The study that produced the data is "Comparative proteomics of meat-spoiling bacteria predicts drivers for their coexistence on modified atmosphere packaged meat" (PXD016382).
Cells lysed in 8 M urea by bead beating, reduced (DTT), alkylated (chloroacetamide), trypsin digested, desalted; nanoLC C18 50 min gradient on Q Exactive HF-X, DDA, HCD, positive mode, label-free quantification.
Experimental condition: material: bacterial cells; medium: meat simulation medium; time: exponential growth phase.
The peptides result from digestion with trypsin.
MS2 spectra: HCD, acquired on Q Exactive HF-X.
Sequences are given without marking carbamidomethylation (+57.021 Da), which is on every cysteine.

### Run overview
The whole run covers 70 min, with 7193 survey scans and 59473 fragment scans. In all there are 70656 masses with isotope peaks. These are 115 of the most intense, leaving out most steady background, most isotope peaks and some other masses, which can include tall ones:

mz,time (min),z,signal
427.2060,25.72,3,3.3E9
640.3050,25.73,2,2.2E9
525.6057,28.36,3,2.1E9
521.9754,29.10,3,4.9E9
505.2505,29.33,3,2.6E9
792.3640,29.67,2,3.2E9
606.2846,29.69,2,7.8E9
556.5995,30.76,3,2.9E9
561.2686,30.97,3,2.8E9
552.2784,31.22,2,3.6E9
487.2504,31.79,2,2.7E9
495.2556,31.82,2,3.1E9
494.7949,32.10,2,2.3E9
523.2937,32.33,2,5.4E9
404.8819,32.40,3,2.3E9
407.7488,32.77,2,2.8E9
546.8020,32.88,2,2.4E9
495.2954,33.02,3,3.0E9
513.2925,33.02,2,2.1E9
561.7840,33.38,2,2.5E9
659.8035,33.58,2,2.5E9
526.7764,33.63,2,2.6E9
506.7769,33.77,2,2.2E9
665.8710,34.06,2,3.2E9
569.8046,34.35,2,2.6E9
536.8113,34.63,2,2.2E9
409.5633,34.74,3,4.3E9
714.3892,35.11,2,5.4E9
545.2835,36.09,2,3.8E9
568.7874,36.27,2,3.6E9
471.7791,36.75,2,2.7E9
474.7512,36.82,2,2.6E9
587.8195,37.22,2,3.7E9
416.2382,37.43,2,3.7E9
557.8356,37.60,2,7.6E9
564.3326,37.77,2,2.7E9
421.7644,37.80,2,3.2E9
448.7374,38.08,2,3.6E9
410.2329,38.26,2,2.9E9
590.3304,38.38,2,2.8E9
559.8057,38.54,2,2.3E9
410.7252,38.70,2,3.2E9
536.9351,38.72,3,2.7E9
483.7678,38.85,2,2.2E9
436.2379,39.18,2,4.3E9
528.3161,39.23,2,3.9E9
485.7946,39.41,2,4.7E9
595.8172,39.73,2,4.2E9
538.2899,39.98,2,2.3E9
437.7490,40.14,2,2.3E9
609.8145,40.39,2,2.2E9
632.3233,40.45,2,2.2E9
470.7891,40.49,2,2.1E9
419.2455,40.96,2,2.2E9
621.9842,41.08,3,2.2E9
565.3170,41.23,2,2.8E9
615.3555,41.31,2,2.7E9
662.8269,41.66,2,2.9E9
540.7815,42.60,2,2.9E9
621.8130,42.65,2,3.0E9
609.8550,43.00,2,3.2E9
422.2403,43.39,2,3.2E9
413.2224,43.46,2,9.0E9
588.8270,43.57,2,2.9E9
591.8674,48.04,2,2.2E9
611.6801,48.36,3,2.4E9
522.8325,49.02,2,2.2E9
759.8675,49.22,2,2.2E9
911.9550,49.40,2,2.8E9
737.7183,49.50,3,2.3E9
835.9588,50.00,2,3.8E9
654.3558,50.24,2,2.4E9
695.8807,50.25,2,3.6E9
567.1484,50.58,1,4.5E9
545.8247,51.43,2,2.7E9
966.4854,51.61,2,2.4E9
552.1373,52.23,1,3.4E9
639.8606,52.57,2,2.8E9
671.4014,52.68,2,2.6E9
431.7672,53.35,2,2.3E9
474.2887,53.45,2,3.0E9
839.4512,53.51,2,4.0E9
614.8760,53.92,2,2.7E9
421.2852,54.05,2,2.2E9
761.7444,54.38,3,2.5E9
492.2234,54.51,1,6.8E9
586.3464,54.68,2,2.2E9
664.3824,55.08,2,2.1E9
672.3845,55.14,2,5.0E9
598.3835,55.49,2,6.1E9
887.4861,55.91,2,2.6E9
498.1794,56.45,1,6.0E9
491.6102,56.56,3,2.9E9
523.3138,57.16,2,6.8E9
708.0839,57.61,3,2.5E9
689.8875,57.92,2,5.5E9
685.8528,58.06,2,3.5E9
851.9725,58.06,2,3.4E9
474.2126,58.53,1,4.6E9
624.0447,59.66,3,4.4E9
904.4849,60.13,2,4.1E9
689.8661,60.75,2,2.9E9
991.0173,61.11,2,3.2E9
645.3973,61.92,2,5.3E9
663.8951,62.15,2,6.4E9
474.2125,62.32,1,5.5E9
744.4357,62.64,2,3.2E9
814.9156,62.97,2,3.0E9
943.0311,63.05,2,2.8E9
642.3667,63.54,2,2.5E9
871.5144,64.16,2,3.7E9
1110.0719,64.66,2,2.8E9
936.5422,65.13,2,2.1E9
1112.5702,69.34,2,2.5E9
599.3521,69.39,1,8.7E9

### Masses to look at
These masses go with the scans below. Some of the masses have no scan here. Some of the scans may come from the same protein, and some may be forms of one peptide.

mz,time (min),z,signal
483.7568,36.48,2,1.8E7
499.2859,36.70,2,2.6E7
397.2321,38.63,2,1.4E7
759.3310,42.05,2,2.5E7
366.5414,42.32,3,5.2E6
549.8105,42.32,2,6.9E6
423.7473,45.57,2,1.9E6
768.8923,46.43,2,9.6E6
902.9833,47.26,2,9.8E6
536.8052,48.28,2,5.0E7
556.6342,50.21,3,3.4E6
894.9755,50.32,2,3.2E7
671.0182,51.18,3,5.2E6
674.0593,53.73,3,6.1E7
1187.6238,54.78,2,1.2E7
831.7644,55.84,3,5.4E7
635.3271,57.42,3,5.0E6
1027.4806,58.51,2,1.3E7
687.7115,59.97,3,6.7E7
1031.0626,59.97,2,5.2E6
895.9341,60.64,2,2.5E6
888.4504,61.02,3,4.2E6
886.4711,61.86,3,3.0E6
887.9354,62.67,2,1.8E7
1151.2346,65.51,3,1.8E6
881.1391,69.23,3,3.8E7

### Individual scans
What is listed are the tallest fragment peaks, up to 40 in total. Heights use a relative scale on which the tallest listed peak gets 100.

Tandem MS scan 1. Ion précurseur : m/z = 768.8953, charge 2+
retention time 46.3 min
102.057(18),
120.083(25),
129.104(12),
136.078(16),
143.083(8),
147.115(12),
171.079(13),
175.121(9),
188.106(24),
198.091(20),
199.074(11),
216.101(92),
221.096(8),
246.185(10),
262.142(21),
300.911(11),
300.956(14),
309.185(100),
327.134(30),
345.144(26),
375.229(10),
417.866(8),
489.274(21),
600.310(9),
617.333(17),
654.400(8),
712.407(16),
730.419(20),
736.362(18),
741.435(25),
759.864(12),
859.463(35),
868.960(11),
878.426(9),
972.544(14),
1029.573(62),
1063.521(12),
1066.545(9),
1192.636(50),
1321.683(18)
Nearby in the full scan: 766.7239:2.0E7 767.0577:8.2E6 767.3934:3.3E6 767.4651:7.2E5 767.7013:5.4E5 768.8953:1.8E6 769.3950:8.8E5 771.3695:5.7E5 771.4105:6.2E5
Ranked matches:
1. NTEYGLEIQNIDK (0.99)
From: Quaternary amine transport ATP-binding protein (CKN69_11000, A0A2R8A0R0)
Fragment matches: 216.10 -> b_2+, 1029.57 -> y_9+, 1192.64 -> y_10+, 859.46 -> y_7+, 327.13 -> b_3-H2O+, 345.14 -> b_3+, 188.11 -> a_2+, 489.27 -> y_4+, 262.14 -> y_2+, 730.42 -> y_6+, 198.09 -> b_2-H2O+, 1321.68 -> y_11+, 102.06 -> immonium E, 617.33 -> y_5+, 712.41 -> y_6-H2O+, 136.08 -> immonium Y, 972.54 -> y_8+, 147.12 -> y_1+, 129.10 -> y_1-H2O+, 199.07 -> b_2-NH3+, 375.23 -> y_3+, 600.31 -> y_5-NH3+, 221.10 -> internal YG

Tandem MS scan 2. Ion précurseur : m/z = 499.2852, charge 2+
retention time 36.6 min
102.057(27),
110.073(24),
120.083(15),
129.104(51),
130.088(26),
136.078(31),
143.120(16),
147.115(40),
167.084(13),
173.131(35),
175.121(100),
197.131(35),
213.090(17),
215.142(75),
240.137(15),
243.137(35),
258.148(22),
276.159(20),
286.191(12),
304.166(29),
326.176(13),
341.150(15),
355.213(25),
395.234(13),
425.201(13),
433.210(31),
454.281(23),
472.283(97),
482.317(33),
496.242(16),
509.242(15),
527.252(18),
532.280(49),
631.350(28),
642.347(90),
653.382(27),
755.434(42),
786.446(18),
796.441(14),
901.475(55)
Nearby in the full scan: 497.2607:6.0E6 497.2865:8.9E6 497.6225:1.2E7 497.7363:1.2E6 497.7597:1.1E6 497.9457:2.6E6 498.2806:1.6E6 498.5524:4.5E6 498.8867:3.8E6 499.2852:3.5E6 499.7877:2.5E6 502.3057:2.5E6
Ranked matches:
1. ELIGMVHAK (0.99)
From: Quaternary amine transport ATP-binding protein (CKN69_11000, A0A2R8A0R0)
Fragment matches: 642.35 -> y_6+, 215.14 -> a_2+, 129.10 -> y_1-H2O+, 755.43 -> y_7+, 147.12 -> y_1+, 243.14 -> b_2+, 102.06 -> a_1+, 130.09 -> y_1-NH3+, 355.21 -> y_3+, 110.07 -> immonium H, 454.28 -> y_4+, 425.20 -> internal GMVH, 395.23 -> b_4-H2O+

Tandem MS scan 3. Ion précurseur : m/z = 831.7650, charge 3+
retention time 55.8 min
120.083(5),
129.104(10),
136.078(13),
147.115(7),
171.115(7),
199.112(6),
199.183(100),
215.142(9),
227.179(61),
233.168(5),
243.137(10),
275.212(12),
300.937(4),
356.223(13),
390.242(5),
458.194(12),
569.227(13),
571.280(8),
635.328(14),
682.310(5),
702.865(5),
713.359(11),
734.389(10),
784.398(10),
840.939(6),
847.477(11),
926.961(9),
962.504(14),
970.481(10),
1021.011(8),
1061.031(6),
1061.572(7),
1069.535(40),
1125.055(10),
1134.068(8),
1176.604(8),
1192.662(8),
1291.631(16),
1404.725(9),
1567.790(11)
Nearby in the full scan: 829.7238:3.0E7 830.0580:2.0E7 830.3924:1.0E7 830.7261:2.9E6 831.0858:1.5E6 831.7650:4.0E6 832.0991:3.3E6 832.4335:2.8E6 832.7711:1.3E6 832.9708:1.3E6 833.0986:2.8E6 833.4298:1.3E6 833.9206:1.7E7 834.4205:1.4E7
Ranked matches:
1. LIEPTSGDIYLDDVDLVNMDKK (0.99)
From: Quaternary amine transport ATP-binding protein (CKN69_11000, A0A2R8A0R0)
Fragment matches: 199.18 -> a_2+, 227.18 -> b_2+, 1069.54 -> y_19++, 1291.63 -> y_11+, 635.33 -> y_5+, 962.50 -> y_8+, 356.22 -> b_3+, 136.08 -> immonium Y, 275.21 -> y_2+, 458.19 -> internal PTSGD, 1567.79 -> y_13+, 713.36 -> y_19+++, 847.48 -> y_7+, 970.48 -> y_17++, 734.39 -> y_6+, 784.40 -> y_13++, 129.10 -> y_1-H2O+, 243.14 -> internal IE, 1125.06 -> y_20-H2O++, 926.96 -> y_16++, 1404.73 -> y_12+, 215.14 -> internal IE-CO, 1176.60 -> y_10+, 1134.07 -> y_20++, 571.28 -> internal PTSGDI, 1021.01 -> y_18++, 171.12 -> internal PT-CO, 1061.57 -> y_9+, 147.12 -> y_1+, 199.11 -> internal PT, 1061.03 -> y_19-NH3++, 840.94 -> y_14++, 390.24 -> y_3+, 702.87 -> y_12++

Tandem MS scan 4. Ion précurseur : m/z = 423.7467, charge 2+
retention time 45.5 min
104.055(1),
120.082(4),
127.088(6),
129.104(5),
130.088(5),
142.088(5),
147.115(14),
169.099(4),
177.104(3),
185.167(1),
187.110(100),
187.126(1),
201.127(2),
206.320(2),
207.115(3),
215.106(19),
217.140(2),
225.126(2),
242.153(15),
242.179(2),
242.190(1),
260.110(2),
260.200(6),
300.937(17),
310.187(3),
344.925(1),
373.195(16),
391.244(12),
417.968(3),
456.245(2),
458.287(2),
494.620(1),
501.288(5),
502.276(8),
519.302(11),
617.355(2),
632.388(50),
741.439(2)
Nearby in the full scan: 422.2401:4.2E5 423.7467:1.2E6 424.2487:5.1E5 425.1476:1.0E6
Ranked matches:
1. DVIQMIK (0.99)
From: Thymidylate synthase (thyA, A0A5F0MC67)
Fragment matches: 187.11 -> a_2+, 632.39 -> y_5+, 215.11 -> b_2+, 373.20 -> internal IQM, 242.15 -> internal IQ, 147.12 -> y_1+, 391.24 -> y_3+, 519.30 -> y_4+, 502.28 -> y_4-NH3+, 260.20 -> y_2+, 501.29 -> y_4-H2O+, 129.10 -> y_1-H2O+, 130.09 -> y_1-NH3+, 260.11 -> internal QM, 242.19 -> y_2-H2O+, 104.06 -> immonium M

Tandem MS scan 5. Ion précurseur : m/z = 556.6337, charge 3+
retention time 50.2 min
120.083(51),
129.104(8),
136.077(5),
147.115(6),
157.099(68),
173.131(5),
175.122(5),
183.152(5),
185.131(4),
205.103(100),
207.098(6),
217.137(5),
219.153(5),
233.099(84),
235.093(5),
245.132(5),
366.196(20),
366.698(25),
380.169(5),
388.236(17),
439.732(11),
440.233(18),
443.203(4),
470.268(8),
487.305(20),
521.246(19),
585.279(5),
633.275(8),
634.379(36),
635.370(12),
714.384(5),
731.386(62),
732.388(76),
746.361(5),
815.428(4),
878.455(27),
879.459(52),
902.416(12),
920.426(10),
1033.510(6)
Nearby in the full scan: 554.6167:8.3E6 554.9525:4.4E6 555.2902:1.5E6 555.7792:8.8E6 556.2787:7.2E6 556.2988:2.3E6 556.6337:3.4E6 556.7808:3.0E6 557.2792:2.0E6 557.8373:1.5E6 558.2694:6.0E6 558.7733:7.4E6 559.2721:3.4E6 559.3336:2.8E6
Ranked matches:
1. MREESISSIFVVNR with an M+1 precursor (0.99)
From: Quaternary amine transport ATP-binding protein (CKN69_11000, A0A2R8A0R0)
Fragment matches: 120.08 -> immonium F, 634.38 -> y_5+, 487.31 -> y_4+, 388.24 -> y_3+, 902.42 -> b_8-H2O+, 920.43 -> b_8+, 633.28 -> b_5+, 1033.51 -> b_9+, 175.12 -> y_1+, 746.36 -> b_6+

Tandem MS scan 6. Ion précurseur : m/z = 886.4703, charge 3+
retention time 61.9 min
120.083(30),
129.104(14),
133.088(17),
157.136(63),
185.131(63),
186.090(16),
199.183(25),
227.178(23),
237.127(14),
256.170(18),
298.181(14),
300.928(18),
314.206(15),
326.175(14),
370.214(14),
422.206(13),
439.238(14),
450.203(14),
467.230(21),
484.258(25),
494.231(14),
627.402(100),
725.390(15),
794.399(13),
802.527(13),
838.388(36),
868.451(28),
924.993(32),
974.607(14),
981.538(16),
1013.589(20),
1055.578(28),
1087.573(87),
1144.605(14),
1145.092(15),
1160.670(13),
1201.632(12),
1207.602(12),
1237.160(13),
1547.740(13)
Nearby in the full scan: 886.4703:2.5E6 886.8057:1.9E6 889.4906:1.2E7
Ranked matches:
1. ALANNPDILLM[Oxidation]DEAFSALDPLNRK (0.90)
From: Quaternary amine transport ATP-binding protein (CKN69_11000, A0A2R8A0R0)
Fragment matches: 627.40 -> y_5+, 1087.57 -> y_19++, 185.13 -> b_2+, 157.14 -> a_2+, 924.99 -> y_16++, 120.08 -> immonium F, 1055.58 -> y_19-CH4SO++, 868.45 -> y_15++, 484.26 -> b_5+, 199.18 -> internal IL-CO, 227.18 -> internal IL, 467.23 -> b_5-NH3+, 1013.59 -> y_9+, 256.17 -> b_3+, 186.09 -> internal AN, 981.54 -> y_17++, 314.21 -> y_5++, 326.18 -> internal PDI, 129.10 -> y_1-H2O+, 1144.61 -> y_20++, 370.21 -> b_4+, 1160.67 -> y_10+, 1201.63 -> y_21++

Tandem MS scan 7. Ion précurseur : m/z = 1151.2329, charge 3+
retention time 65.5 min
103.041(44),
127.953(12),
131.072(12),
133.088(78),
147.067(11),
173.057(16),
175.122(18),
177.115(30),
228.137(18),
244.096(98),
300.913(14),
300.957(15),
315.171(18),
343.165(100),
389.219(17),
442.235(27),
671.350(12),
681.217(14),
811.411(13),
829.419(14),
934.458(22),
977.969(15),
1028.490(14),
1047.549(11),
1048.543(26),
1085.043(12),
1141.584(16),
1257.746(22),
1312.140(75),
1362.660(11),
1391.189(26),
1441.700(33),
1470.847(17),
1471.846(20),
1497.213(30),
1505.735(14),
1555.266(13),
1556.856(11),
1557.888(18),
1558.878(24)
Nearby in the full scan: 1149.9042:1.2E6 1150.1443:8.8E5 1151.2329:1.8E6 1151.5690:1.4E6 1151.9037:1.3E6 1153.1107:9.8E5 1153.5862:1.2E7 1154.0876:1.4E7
Ranked matches:
1. DGAVVQTGTPEDILTSPENDYVEKFIEDVDR (0.90)
From: Quaternary amine transport ATP-binding protein (CKN69_11000, A0A2R8A0R0)
Fragment matches: 343.17 -> b_4+, 244.10 -> b_3+, 1312.14 -> y_22++, 1441.70 -> y_25++, 1497.21 -> y_26-NH3++, 442.24 -> b_5+, 1391.19 -> y_24++, 934.46 -> y_15++, 175.12 -> y_1+, 228.14 -> internal VQ, 315.17 -> a_4+, 389.22 -> y_3+, 173.06 -> b_2+, 1141.58 -> y_19++, 977.97 -> y_16++, 1028.49 -> y_17++, 1505.74 -> y_26++, 829.42 -> b_9+, 811.41 -> b_9-H2O+, 1555.27 -> y_27++, 671.35 -> b_7+, 1085.04 -> y_18++, 1362.66 -> y_23++

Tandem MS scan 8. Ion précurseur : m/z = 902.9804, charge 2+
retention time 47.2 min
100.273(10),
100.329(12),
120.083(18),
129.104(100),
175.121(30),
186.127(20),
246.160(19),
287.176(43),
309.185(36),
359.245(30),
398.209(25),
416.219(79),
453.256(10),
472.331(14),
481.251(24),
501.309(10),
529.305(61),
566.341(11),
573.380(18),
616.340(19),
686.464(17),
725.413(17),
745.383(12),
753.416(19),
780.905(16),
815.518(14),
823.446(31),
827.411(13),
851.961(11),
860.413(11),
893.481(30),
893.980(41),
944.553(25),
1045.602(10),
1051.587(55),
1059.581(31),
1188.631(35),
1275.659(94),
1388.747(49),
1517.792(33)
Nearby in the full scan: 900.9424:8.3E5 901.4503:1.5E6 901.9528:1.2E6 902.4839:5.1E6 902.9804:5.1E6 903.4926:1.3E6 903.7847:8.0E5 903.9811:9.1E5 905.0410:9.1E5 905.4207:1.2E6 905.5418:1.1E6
Ranked matches:
1. TGKELSEDEELTILAR with an M+1 precursor (0.90)
From: Aspartyl-tRNA amidotransferase (CKN69_09715, A0A2R7ZZX7)
Fragment matches: 1275.66 -> y_11+, 416.22 -> b_4+, 529.31 -> b_5+, 1388.75 -> y_12+, 287.18 -> b_3+, 893.98 -> parent-H2O++ 13C, 1188.63 -> y_10+, 1517.79 -> y_13+, 1059.58 -> y_9+, 823.45 -> y_14++, 359.25 -> y_3+, 893.48 -> parent-H2O++, 175.12 -> y_1+, 944.55 -> y_8+, 398.21 -> b_4-H2O+, 186.13 -> internal GK, 616.34 -> b_6+, 246.16 -> y_2+, 573.38 -> y_5+, 686.46 -> y_6+, 472.33 -> y_4+, 745.38 -> b_7+, 860.41 -> b_8+, 851.96 -> y_15++, 501.31 -> a_5+

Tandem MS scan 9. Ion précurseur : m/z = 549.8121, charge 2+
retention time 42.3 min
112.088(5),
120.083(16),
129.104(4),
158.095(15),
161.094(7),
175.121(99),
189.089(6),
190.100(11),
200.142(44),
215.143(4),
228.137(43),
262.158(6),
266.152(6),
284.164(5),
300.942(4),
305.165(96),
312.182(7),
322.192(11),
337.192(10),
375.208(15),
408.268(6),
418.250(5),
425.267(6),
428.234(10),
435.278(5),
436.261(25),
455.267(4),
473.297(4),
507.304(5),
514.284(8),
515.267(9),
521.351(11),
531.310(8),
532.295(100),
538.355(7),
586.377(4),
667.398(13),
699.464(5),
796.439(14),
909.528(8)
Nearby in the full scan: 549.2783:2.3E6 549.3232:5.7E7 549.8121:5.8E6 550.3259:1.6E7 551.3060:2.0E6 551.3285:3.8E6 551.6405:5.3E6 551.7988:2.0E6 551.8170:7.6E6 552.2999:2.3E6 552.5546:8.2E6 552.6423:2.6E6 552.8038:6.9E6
Ranked matches:
1. TSLEEIIHR with an M+1 precursor (0.99)
From: Quaternary amine transport ATP-binding protein (CKN69_11000, A0A2R8A0R0)
Fragment matches: 175.12 -> y_1+, 158.10 -> y_1-NH3+, 796.44 -> y_6+, 667.40 -> y_5+, 909.53 -> y_7+, 538.36 -> y_4+, 161.09 -> a_2+, 312.18 -> y_2+, 189.09 -> b_2+, 425.27 -> y_3+, 284.16 -> b_3-H2O+, 112.09 -> immonium R-NH3, 455.27 -> y_7++

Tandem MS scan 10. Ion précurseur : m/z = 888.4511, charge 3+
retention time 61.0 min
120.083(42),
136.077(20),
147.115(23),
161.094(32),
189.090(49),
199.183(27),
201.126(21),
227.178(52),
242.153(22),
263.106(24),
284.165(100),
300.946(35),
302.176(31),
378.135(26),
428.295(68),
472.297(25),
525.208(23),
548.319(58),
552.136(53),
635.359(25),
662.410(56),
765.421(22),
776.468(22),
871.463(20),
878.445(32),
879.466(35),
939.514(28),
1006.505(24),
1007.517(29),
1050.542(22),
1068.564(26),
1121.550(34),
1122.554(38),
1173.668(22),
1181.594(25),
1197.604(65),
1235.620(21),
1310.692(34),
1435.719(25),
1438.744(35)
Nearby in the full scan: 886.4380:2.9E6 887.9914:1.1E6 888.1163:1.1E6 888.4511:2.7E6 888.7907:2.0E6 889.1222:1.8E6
Ranked matches:
1. TSIFDFDVADIQIEEYNPHPAIK with an M+1 precursor (0.85)
2. something unlisted (0.15)
From: Thymidylate synthase (thyA, A0A5F0MC67)
Fragment matches: 284.17 -> b_3-H2O+, 428.30 -> y_4+, 1197.60 -> y_10+, 662.41 -> y_6+, 189.09 -> b_2+, 120.08 -> immonium F, 1438.74 -> y_12+, 1310.69 -> y_11+, 161.09 -> a_2+, 302.18 -> b_3+, 939.51 -> y_8+, 1068.56 -> y_9+, 378.14 -> internal DFD, 263.11 -> internal FD, 147.12 -> y_1+, 525.21 -> internal FDFD, 242.15 -> internal IQ, 201.13 -> internal SI, 136.08 -> immonium Y

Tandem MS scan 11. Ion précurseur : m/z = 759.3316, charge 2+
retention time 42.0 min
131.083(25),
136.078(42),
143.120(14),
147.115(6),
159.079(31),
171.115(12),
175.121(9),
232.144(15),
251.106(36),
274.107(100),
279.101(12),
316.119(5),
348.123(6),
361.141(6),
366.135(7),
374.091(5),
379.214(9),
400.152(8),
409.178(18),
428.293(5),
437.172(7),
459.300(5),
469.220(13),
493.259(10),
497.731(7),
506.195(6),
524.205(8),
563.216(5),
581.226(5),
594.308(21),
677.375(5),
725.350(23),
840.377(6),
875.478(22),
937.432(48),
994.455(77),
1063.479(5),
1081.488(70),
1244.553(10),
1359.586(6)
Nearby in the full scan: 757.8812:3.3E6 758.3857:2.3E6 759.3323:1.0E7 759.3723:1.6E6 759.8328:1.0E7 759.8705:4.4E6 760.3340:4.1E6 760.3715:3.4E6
Ranked matches:
1. SADYSGPDMTNFGR (0.99)
From: Thymidylate synthase (thyA, A0A5F0MC67)
Fragment matches: 274.11 -> b_3+, 994.46 -> y_9+, 1081.49 -> y_10+, 937.43 -> y_8+, 136.08 -> immonium Y, 251.11 -> internal YS, 159.08 -> b_2+, 131.08 -> a_2+, 725.35 -> y_6+, 594.31 -> y_5+, 409.18 -> a_4+, 232.14 -> y_2+, 469.22 -> y_8++, 279.10 -> internal DY, 493.26 -> y_4+, 1244.55 -> y_11+, 379.21 -> y_3+, 175.12 -> y_1+, 524.21 -> b_5+, 366.14 -> internal DYS, 497.73 -> y_9++, 437.17 -> b_4+, 840.38 -> y_7+, 506.20 -> b_5-H2O+, 348.12 -> internal DYS-H2O, 1359.59 -> y_12+, 563.22 -> b_6-H2O+, 1063.48 -> y_10-H2O+, 581.23 -> b_6+

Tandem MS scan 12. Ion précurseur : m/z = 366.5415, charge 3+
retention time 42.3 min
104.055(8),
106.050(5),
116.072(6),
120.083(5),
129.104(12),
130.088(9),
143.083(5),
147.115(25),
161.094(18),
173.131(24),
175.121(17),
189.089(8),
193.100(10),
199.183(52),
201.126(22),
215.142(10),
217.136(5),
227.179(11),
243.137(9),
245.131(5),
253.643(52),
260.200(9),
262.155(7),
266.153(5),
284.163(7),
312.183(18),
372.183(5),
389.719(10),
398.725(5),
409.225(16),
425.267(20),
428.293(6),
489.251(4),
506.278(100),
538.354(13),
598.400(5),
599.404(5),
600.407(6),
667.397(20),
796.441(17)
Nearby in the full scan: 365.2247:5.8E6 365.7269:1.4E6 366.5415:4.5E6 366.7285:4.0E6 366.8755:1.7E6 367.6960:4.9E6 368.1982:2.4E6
Ranked matches:
1. TSLEEIIHR (0.99)
From: Quaternary amine transport ATP-binding protein (CKN69_11000, A0A2R8A0R0)
Fragment matches: 667.40 -> y_5+, 425.27 -> y_3+, 161.09 -> a_2+, 312.18 -> y_2+, 796.44 -> y_6+, 175.12 -> y_1+, 538.35 -> y_4+, 389.72 -> y_6-H2O++, 189.09 -> b_2+, 284.16 -> b_3-H2O+, 398.73 -> y_6++, 266.15 -> y_6+++, 372.18 -> internal LEE

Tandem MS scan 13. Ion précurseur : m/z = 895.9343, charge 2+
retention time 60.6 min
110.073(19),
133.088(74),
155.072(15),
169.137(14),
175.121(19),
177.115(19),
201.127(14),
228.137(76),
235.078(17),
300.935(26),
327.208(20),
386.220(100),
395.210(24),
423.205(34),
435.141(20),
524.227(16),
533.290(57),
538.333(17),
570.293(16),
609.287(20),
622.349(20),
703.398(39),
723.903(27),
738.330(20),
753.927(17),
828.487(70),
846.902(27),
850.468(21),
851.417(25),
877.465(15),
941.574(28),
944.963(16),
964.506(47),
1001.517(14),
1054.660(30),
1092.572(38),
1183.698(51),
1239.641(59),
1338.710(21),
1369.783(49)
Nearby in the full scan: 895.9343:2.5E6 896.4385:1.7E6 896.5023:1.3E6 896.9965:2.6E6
Ranked matches:
1. SM[Oxidation]SMVFQNFGLFPNR (0.75)
2. SMSM[Oxidation]VFQNFGLFPNR (0.20)
From: Quaternary amine transport ATP-binding protein (CKN69_11000, A0A2R8A0R0)
Fragment matches (top candidate): 386.22 -> y_3+, 1239.64 -> y_10+, 533.29 -> y_4+, 964.51 -> y_8+, 703.40 -> y_6+, 1092.57 -> y_9+, 1338.71 -> y_11+, 850.47 -> y_7+, 435.14 -> b_4-H2O+, 175.12 -> y_1+, 235.08 -> b_2+

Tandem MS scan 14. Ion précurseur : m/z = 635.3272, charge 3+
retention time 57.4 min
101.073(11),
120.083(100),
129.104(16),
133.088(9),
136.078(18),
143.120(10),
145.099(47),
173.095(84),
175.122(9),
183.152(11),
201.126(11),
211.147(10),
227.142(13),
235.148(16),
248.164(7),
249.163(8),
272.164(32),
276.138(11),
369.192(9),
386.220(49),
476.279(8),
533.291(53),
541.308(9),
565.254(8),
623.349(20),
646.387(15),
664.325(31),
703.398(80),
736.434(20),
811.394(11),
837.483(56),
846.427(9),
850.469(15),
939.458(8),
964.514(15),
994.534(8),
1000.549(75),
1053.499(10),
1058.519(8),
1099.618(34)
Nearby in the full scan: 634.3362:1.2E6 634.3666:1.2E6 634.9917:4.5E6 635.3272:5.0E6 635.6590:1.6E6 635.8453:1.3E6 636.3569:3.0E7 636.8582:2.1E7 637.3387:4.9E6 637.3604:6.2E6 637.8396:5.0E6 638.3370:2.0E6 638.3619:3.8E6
Ranked matches:
1. KSMSMVFQNFGLFPNR with an M+1 precursor (0.99)
From: Quaternary amine transport ATP-binding protein (CKN69_11000, A0A2R8A0R0)
Fragment matches: 120.08 -> immonium F, 703.40 -> y_6+, 533.29 -> y_4+, 386.22 -> y_3+, 664.33 -> b_6+, 964.51 -> y_8+, 850.47 -> y_7+, 811.39 -> b_7+, 276.14 -> internal FQ, 101.07 -> immonium Q, 1053.50 -> b_9+, 369.19 -> y_3-NH3+, 175.12 -> y_1+, 565.25 -> b_5+, 939.46 -> b_8+

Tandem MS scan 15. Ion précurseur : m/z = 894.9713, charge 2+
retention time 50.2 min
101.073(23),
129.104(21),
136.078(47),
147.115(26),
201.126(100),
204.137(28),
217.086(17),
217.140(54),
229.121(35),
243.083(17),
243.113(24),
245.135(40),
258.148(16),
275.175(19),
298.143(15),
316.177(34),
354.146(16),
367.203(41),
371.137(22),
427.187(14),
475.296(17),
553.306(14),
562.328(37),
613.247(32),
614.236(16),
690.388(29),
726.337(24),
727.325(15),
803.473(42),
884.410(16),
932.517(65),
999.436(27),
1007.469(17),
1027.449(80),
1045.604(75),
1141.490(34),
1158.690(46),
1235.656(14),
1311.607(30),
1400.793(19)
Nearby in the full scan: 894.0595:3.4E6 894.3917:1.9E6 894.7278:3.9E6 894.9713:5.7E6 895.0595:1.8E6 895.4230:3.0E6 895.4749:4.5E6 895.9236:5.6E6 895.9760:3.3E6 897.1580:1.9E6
Ranked matches:
1. EMQNQLLELQSTVQK (0.99)
From: Quaternary amine transport ATP-binding protein (CKN69_11000, A0A2R8A0R0)
Fragment matches: 201.13 -> internal TV, 1045.60 -> y_9+, 932.52 -> y_8+, 1158.69 -> y_10+, 803.47 -> y_7+, 562.33 -> y_5+, 613.25 -> b_5-H2O+, 690.39 -> y_6+, 147.12 -> y_1+, 726.34 -> b_6-H2O+, 243.11 -> internal QN, 101.07 -> immonium Q, 129.10 -> y_1-H2O+, 275.18 -> y_2+, 1400.79 -> y_12+, 475.30 -> y_4+, 243.08 -> b_2-H2O+, 614.24 -> b_5-NH3+, 258.15 -> y_2-NH3+, 727.33 -> b_6-NH3+
Another precursor seems to contribute: DLSEVAMEHDYYEVDSDESVYGK (3+), giving 204.14 -> y_2+, 229.12 -> b_2+, 367.20 -> y_3+, 553.31 -> y_5+, 884.41 -> y_8+, 999.44 -> y_9+

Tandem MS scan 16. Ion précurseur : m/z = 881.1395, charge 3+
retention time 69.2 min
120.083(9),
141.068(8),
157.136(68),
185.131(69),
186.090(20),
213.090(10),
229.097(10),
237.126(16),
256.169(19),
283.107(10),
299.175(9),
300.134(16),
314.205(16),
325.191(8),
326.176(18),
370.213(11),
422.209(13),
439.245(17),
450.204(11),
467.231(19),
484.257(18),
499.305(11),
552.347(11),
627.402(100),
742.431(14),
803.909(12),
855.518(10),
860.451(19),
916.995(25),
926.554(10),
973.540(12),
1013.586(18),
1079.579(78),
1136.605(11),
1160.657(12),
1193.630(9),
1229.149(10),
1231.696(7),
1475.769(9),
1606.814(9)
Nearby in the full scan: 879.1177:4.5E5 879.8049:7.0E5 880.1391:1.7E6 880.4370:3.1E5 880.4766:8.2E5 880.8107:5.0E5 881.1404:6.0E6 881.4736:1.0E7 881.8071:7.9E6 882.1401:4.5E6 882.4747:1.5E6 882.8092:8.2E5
Against scan 6, this peptide measures about 15.99 Da lighter. The peaks in common include that scan's b_2+, b_3+, b_4+, b_5+, y_5+, y_5++, y_9+ and y_10+. Shifted by that mass, divided by the ion's charge: that scan's y_15++ to 860.45, y_16++ to 917.00, y_17++ to 973.54, y_19++ to 1079.58, y_20++ to 1136.61.
Ranked matches:
1. ALANNPDILLMDEAFSALDPLNRK (0.99)
From: Quaternary amine transport ATP-binding protein (CKN69_11000, A0A2R8A0R0)
Fragment matches: 627.40 -> y_5+, 1079.58 -> y_19++, 185.13 -> b_2+, 157.14 -> a_2+, 917.00 -> y_16++, 186.09 -> internal AN, 860.45 -> y_15++, 256.17 -> b_3+, 467.23 -> b_5-NH3+, 484.26 -> b_5+, 1013.59 -> y_9+, 326.18 -> internal PDI, 300.13 -> internal ANN, 314.21 -> y_5++, 742.43 -> y_6+, 1160.66 -> y_10+, 803.91 -> y_14++, 973.54 -> y_17++, 1136.61 -> y_20++, 370.21 -> b_4+, 552.35 -> internal PDILL, 229.10 -> internal NN, 926.55 -> y_8+, 1229.15 -> y_22++, 213.09 -> internal PD, 855.52 -> y_7+, 1475.77 -> y_13+, 120.08 -> immonium F, 1193.63 -> y_21++, 1606.81 -> y_14+, 299.18 -> internal LAN, 325.19 -> internal PLN, 1231.70 -> y_11+

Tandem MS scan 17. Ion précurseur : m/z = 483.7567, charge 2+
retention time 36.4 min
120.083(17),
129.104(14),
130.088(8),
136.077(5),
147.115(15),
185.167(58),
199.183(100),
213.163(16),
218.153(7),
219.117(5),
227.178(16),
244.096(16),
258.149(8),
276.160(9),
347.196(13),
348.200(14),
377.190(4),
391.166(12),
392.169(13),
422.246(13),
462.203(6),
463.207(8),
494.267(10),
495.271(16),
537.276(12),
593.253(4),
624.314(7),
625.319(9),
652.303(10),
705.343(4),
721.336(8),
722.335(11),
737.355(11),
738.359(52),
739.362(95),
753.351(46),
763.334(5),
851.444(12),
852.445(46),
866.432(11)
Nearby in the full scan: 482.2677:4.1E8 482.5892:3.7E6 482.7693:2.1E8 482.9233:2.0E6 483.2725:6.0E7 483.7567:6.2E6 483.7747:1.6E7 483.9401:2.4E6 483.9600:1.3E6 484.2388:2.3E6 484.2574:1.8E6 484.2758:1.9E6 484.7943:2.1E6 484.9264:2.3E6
Ranked matches:
1. VLTDDGFAK with an M+1 precursor (0.99)
From: Thymidylate synthase (thyA, A0A5F0MC67)
Fragment matches: 185.17 -> a_2+, 753.35 -> y_7+, 120.08 -> immonium F, 213.16 -> b_2+, 147.12 -> y_1+, 129.10 -> y_1-H2O+, 348.20 -> y_3-NH3+, 422.25 -> y_4+, 391.17 -> internal DGFA, 537.28 -> y_5+, 866.43 -> y_8+, 652.30 -> y_6+, 130.09 -> y_1-NH3+, 218.15 -> y_2+

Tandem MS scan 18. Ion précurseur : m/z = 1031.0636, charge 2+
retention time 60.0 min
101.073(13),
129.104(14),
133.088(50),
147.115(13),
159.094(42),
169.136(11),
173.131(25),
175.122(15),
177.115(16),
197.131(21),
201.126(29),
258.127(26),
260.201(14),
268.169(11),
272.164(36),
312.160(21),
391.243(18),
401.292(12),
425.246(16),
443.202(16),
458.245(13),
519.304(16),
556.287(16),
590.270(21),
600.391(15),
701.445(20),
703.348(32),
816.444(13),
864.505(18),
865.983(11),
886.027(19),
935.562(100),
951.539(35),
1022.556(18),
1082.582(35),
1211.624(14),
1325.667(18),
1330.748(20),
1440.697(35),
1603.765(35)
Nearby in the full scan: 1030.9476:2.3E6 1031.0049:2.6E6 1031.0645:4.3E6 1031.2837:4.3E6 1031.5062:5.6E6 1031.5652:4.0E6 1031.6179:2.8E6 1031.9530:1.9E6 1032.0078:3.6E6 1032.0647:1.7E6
Compared with scan 4, the neutral mass is about 1214.63 Da heavier. Shared peaks include that scan's y_1+, y_2+, y_3+ and y_4+.
Ranked matches:
1. TTQGETIDQLKDVIQMIK (0.90)
From: Thymidylate synthase (thyA, A0A5F0MC67)
Fragment matches: 1330.75 -> y_11+, 1022.56 -> parent-NH3++, 391.24 -> y_3+, 519.30 -> y_4+, 260.20 -> y_2+, 129.10 -> y_1-H2O+, 101.07 -> immonium Q, 147.12 -> y_1+, 865.98 -> y_15++
Another precursor seems to contribute: TVAWYDNEMSYTAQLIR (2+), giving 175.12 -> y_1+, 201.13 -> b_2+, 272.16 -> b_3+, 401.29 -> y_3+, 458.25 -> b_4+, 600.39 -> y_5+, 701.45 -> y_6+, 864.51 -> y_7+, 951.54 -> y_8+, 1082.58 -> y_9+, 1211.62 -> y_10+, 1325.67 -> y_11+, 1440.70 -> y_12+, 1603.77 -> y_13+

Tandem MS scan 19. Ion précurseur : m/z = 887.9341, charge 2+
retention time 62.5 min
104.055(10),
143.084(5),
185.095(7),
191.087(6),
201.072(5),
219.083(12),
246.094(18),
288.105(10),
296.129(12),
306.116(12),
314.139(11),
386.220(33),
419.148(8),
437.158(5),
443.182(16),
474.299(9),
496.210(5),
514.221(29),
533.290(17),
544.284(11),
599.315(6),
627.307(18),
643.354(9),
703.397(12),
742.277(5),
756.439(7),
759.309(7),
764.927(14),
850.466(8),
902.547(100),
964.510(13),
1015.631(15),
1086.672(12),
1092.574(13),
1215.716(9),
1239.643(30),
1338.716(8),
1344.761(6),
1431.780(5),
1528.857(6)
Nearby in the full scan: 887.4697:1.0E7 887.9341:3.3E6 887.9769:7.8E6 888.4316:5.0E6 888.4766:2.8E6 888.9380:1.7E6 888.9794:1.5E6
Ranked matches:
1. SMSMVFQNFGLFPNR (0.99)
From: Quaternary amine transport ATP-binding protein (CKN69_11000, A0A2R8A0R0)
Fragment matches: 386.22 -> y_3+, 1239.64 -> y_10+, 533.29 -> y_4+, 1092.57 -> y_9+, 964.51 -> y_8+, 703.40 -> y_6+, 306.12 -> b_3+, 219.08 -> b_2+, 288.11 -> b_3-H2O+, 104.06 -> immonium M, 419.15 -> b_4-H2O+, 1338.72 -> y_11+, 850.47 -> y_7+, 191.09 -> a_2+, 437.16 -> b_4+, 201.07 -> b_2-H2O+
Another precursor seems to contribute: MNPSEEAIPFAIDVLK (2+), giving 246.09 -> b_2+, 474.30 -> y_4+, 759.31 -> b_7+, 902.55 -> y_8+, 1015.63 -> y_9+, 1086.67 -> y_10+, 1215.72 -> y_11+, 1344.76 -> y_12+

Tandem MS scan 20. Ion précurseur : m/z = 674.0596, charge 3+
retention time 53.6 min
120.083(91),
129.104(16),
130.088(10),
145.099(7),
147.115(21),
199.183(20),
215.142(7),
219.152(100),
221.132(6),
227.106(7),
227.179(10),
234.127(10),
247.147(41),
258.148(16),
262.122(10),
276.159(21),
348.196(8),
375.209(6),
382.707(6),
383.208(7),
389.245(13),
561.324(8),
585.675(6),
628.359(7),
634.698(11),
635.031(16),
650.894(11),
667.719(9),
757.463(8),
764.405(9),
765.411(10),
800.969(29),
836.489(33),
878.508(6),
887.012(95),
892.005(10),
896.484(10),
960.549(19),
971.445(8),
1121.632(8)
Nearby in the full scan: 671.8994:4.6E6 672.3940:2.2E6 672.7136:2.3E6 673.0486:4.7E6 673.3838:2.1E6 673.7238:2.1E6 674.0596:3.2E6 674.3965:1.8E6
Ranked matches:
1. VFTASNVMIRPSTILIEK with an M+1 precursor (0.90)
From: Quaternary amine transport ATP-binding protein (CKN69_11000, A0A2R8A0R0)
Fragment matches: 219.15 -> a_2+, 887.01 -> y_16++, 120.08 -> immonium F, 247.15 -> b_2+, 836.49 -> y_15++, 800.97 -> y_14++, 276.16 -> y_2+, 147.12 -> y_1+, 199.18 -> internal IL-CO, 960.55 -> y_17++, 258.15 -> y_2-H2O+, 129.10 -> y_1-H2O+, 389.25 -> y_3+, 650.89 -> y_11++, 130.09 -> y_1-NH3+, 227.18 -> internal IL, 667.72 -> parent-H2O+++, 348.20 -> b_3+, 215.14 -> internal TI

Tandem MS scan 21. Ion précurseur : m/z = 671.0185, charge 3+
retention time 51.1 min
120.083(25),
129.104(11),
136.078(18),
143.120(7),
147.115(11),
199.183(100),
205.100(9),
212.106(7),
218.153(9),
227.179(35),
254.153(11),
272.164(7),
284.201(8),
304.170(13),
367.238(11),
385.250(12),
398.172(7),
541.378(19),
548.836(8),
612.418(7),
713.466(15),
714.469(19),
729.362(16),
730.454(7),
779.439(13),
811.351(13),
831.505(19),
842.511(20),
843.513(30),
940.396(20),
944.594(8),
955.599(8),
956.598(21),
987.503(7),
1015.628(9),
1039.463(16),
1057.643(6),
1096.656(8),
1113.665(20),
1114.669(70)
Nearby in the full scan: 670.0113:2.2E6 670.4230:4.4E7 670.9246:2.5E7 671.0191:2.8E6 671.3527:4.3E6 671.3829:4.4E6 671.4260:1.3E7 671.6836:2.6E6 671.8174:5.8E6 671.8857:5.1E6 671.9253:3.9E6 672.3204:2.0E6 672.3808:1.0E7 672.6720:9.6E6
Ranked matches:
1. RAVTDADFNEIYQVELK (0.60)
2. something unlisted (0.40)
From: Thymidylate synthase (thyA, A0A5F0MC67), if the peptide is right
Fragment matches: 120.08 -> immonium F, 136.08 -> immonium Y, 729.36 -> b_7+, 779.44 -> y_6+, 147.12 -> y_1+

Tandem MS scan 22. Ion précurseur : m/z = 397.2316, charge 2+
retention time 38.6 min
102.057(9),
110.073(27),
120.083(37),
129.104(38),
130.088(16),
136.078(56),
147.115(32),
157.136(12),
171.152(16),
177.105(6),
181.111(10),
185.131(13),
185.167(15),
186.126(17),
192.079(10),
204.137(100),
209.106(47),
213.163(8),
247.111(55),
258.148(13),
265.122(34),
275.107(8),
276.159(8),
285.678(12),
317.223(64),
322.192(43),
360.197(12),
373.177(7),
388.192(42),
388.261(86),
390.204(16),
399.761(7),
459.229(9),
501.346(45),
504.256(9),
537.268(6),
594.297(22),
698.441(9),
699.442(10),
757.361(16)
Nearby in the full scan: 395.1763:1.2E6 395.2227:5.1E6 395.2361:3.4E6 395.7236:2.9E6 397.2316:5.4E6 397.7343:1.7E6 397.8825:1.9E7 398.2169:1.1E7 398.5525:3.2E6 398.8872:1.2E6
Ranked matches:
1. EYLALGK (0.99)
From: Thymidylate synthase (thyA, A0A5F0MC67)
Fragment matches: 204.14 -> y_2+, 388.26 -> y_4+, 317.22 -> y_3+, 136.08 -> immonium Y, 501.35 -> y_5+, 388.19 -> b_3-H2O+, 129.10 -> y_1-H2O+, 265.12 -> a_2+, 147.12 -> y_1+, 186.13 -> y_2-H2O+, 130.09 -> y_1-NH3+, 102.06 -> a_1+, 459.23 -> b_4-H2O+, 275.11 -> b_2-H2O+
Another precursor seems to contribute: LAHLYGFNEK (3+), giving 185.13 -> b_2+, 276.16 -> y_2+, 322.19 -> b_3+, 390.20 -> y_3+, 594.30 -> y_5+, 757.36 -> y_6+

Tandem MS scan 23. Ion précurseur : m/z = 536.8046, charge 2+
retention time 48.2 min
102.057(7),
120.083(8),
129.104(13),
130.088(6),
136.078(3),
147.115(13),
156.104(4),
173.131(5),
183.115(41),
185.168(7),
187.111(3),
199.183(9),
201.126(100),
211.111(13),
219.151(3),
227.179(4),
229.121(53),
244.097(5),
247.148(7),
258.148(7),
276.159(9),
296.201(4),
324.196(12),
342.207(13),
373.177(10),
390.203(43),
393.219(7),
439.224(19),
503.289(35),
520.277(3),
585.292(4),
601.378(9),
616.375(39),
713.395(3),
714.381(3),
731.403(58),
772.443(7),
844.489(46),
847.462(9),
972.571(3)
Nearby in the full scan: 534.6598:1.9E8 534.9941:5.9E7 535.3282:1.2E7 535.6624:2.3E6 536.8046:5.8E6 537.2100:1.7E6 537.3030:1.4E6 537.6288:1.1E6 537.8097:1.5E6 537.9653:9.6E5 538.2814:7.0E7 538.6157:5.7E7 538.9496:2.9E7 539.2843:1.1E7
Ranked matches:
1. EVLDLINEK (0.99)
From: Quaternary amine transport ATP-binding protein (CKN69_11000, A0A2R8A0R0)
Fragment matches: 201.13 -> a_2+, 731.40 -> y_6+, 229.12 -> b_2+, 844.49 -> y_7+, 390.20 -> y_3+, 616.38 -> y_5+, 503.29 -> y_4+, 439.22 -> b_4-H2O+, 342.21 -> b_3+, 211.11 -> b_2-H2O+, 147.12 -> y_1+, 129.10 -> y_1-H2O+, 324.20 -> b_3-H2O+, 373.18 -> y_3-NH3+, 199.18 -> internal LI-CO, 276.16 -> y_2+, 258.15 -> y_2-H2O+, 102.06 -> a_1+, 130.09 -> y_1-NH3+, 244.10 -> internal NE, 227.18 -> internal LI, 713.40 -> y_6-H2O+, 714.38 -> y_6-NH3+

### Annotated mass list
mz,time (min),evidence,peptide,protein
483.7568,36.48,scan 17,VLTDDGFAK with an M+1 precursor,thyA
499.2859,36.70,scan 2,ELIGMVHAK,Quaternary amine transport ATP-binding protein (A0A2R8A0R0)
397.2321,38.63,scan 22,EYLALGK,thyA
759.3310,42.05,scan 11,SADYSGPDMTNFGR,thyA
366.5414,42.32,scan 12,TSLEEIIHR,Quaternary amine transport ATP-binding protein (A0A2R8A0R0)
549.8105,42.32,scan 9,TSLEEIIHR with an M+1 precursor,Quaternary amine transport ATP-binding protein (A0A2R8A0R0)
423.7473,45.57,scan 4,DVIQMIK,thyA
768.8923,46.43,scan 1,NTEYGLEIQNIDK,Quaternary amine transport ATP-binding protein (A0A2R8A0R0)
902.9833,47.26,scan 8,TGKELSEDEELTILAR with an M+1 precursor,Aspartyl-tRNA amidotransferase (A0A2R7ZZX7)
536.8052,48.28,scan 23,EVLDLINEK,Quaternary amine transport ATP-binding protein (A0A2R8A0R0)
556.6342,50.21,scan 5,MREESISSIFVVNR with an M+1 precursor,Quaternary amine transport ATP-binding protein (A0A2R8A0R0)
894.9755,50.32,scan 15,EMQNQLLELQSTVQK,Quaternary amine transport ATP-binding protein (A0A2R8A0R0)
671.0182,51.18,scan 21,RAVTDADFNEIYQVELK (uncertain),"thyA, if the peptide is right"
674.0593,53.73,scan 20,VFTASNVMIRPSTILIEK with an M+1 precursor,Quaternary amine transport ATP-binding protein (A0A2R8A0R0)
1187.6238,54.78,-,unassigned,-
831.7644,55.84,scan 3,LIEPTSGDIYLDDVDLVNMDKK,Quaternary amine transport ATP-binding protein (A0A2R8A0R0)
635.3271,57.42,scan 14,KSMSMVFQNFGLFPNR with an M+1 precursor,Quaternary amine transport ATP-binding protein (A0A2R8A0R0)
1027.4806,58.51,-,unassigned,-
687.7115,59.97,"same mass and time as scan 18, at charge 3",TTQGETIDQLKDVIQMIK,thyA
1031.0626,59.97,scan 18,TTQGETIDQLKDVIQMIK,thyA
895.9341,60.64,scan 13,SM[Oxidation]SMVFQNFGLFPNR (site uncertain),Quaternary amine transport ATP-binding protein (A0A2R8A0R0)
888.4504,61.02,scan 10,TSIFDFDVADIQIEEYNPHPAIK with an M+1 precursor,thyA
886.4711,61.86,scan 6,ALANNPDILLM[Oxidation]DEAFSALDPLNRK,Quaternary amine transport ATP-binding protein (A0A2R8A0R0)
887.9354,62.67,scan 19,SMSMVFQNFGLFPNR,Quaternary amine transport ATP-binding protein (A0A2R8A0R0)
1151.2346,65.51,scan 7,DGAVVQTGTPEDILTSPENDYVEKFIEDVDR,Quaternary amine transport ATP-binding protein (A0A2R8A0R0)
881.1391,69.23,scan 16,ALANNPDILLMDEAFSALDPLNRK,Quaternary amine transport ATP-binding protein (A0A2R8A0R0)

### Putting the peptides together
- Scans 1, 2, 3, 5, 6, 7, 9, 12, 13, 14, 15, 16, 19, 20 and 23: 12 peptides of Quaternary amine transport ATP-binding protein (CKN69_11000, A0A2R8A0R0). These scans cover residues 76-97, 105-120, 125-137, 177-215, 239-269, 272-289, 299-312, 315-332 and 334-342 of its 397 residues.
- Scans 4, 10, 11, 17, 18 and 22: 6 peptides of Thymidylate synthase (thyA, A0A5F0MC67). These scans cover residues 4-10, 92-105, 128-136, 154-171 and 288-310 of its 315 residues. Scan 21 may belong here too.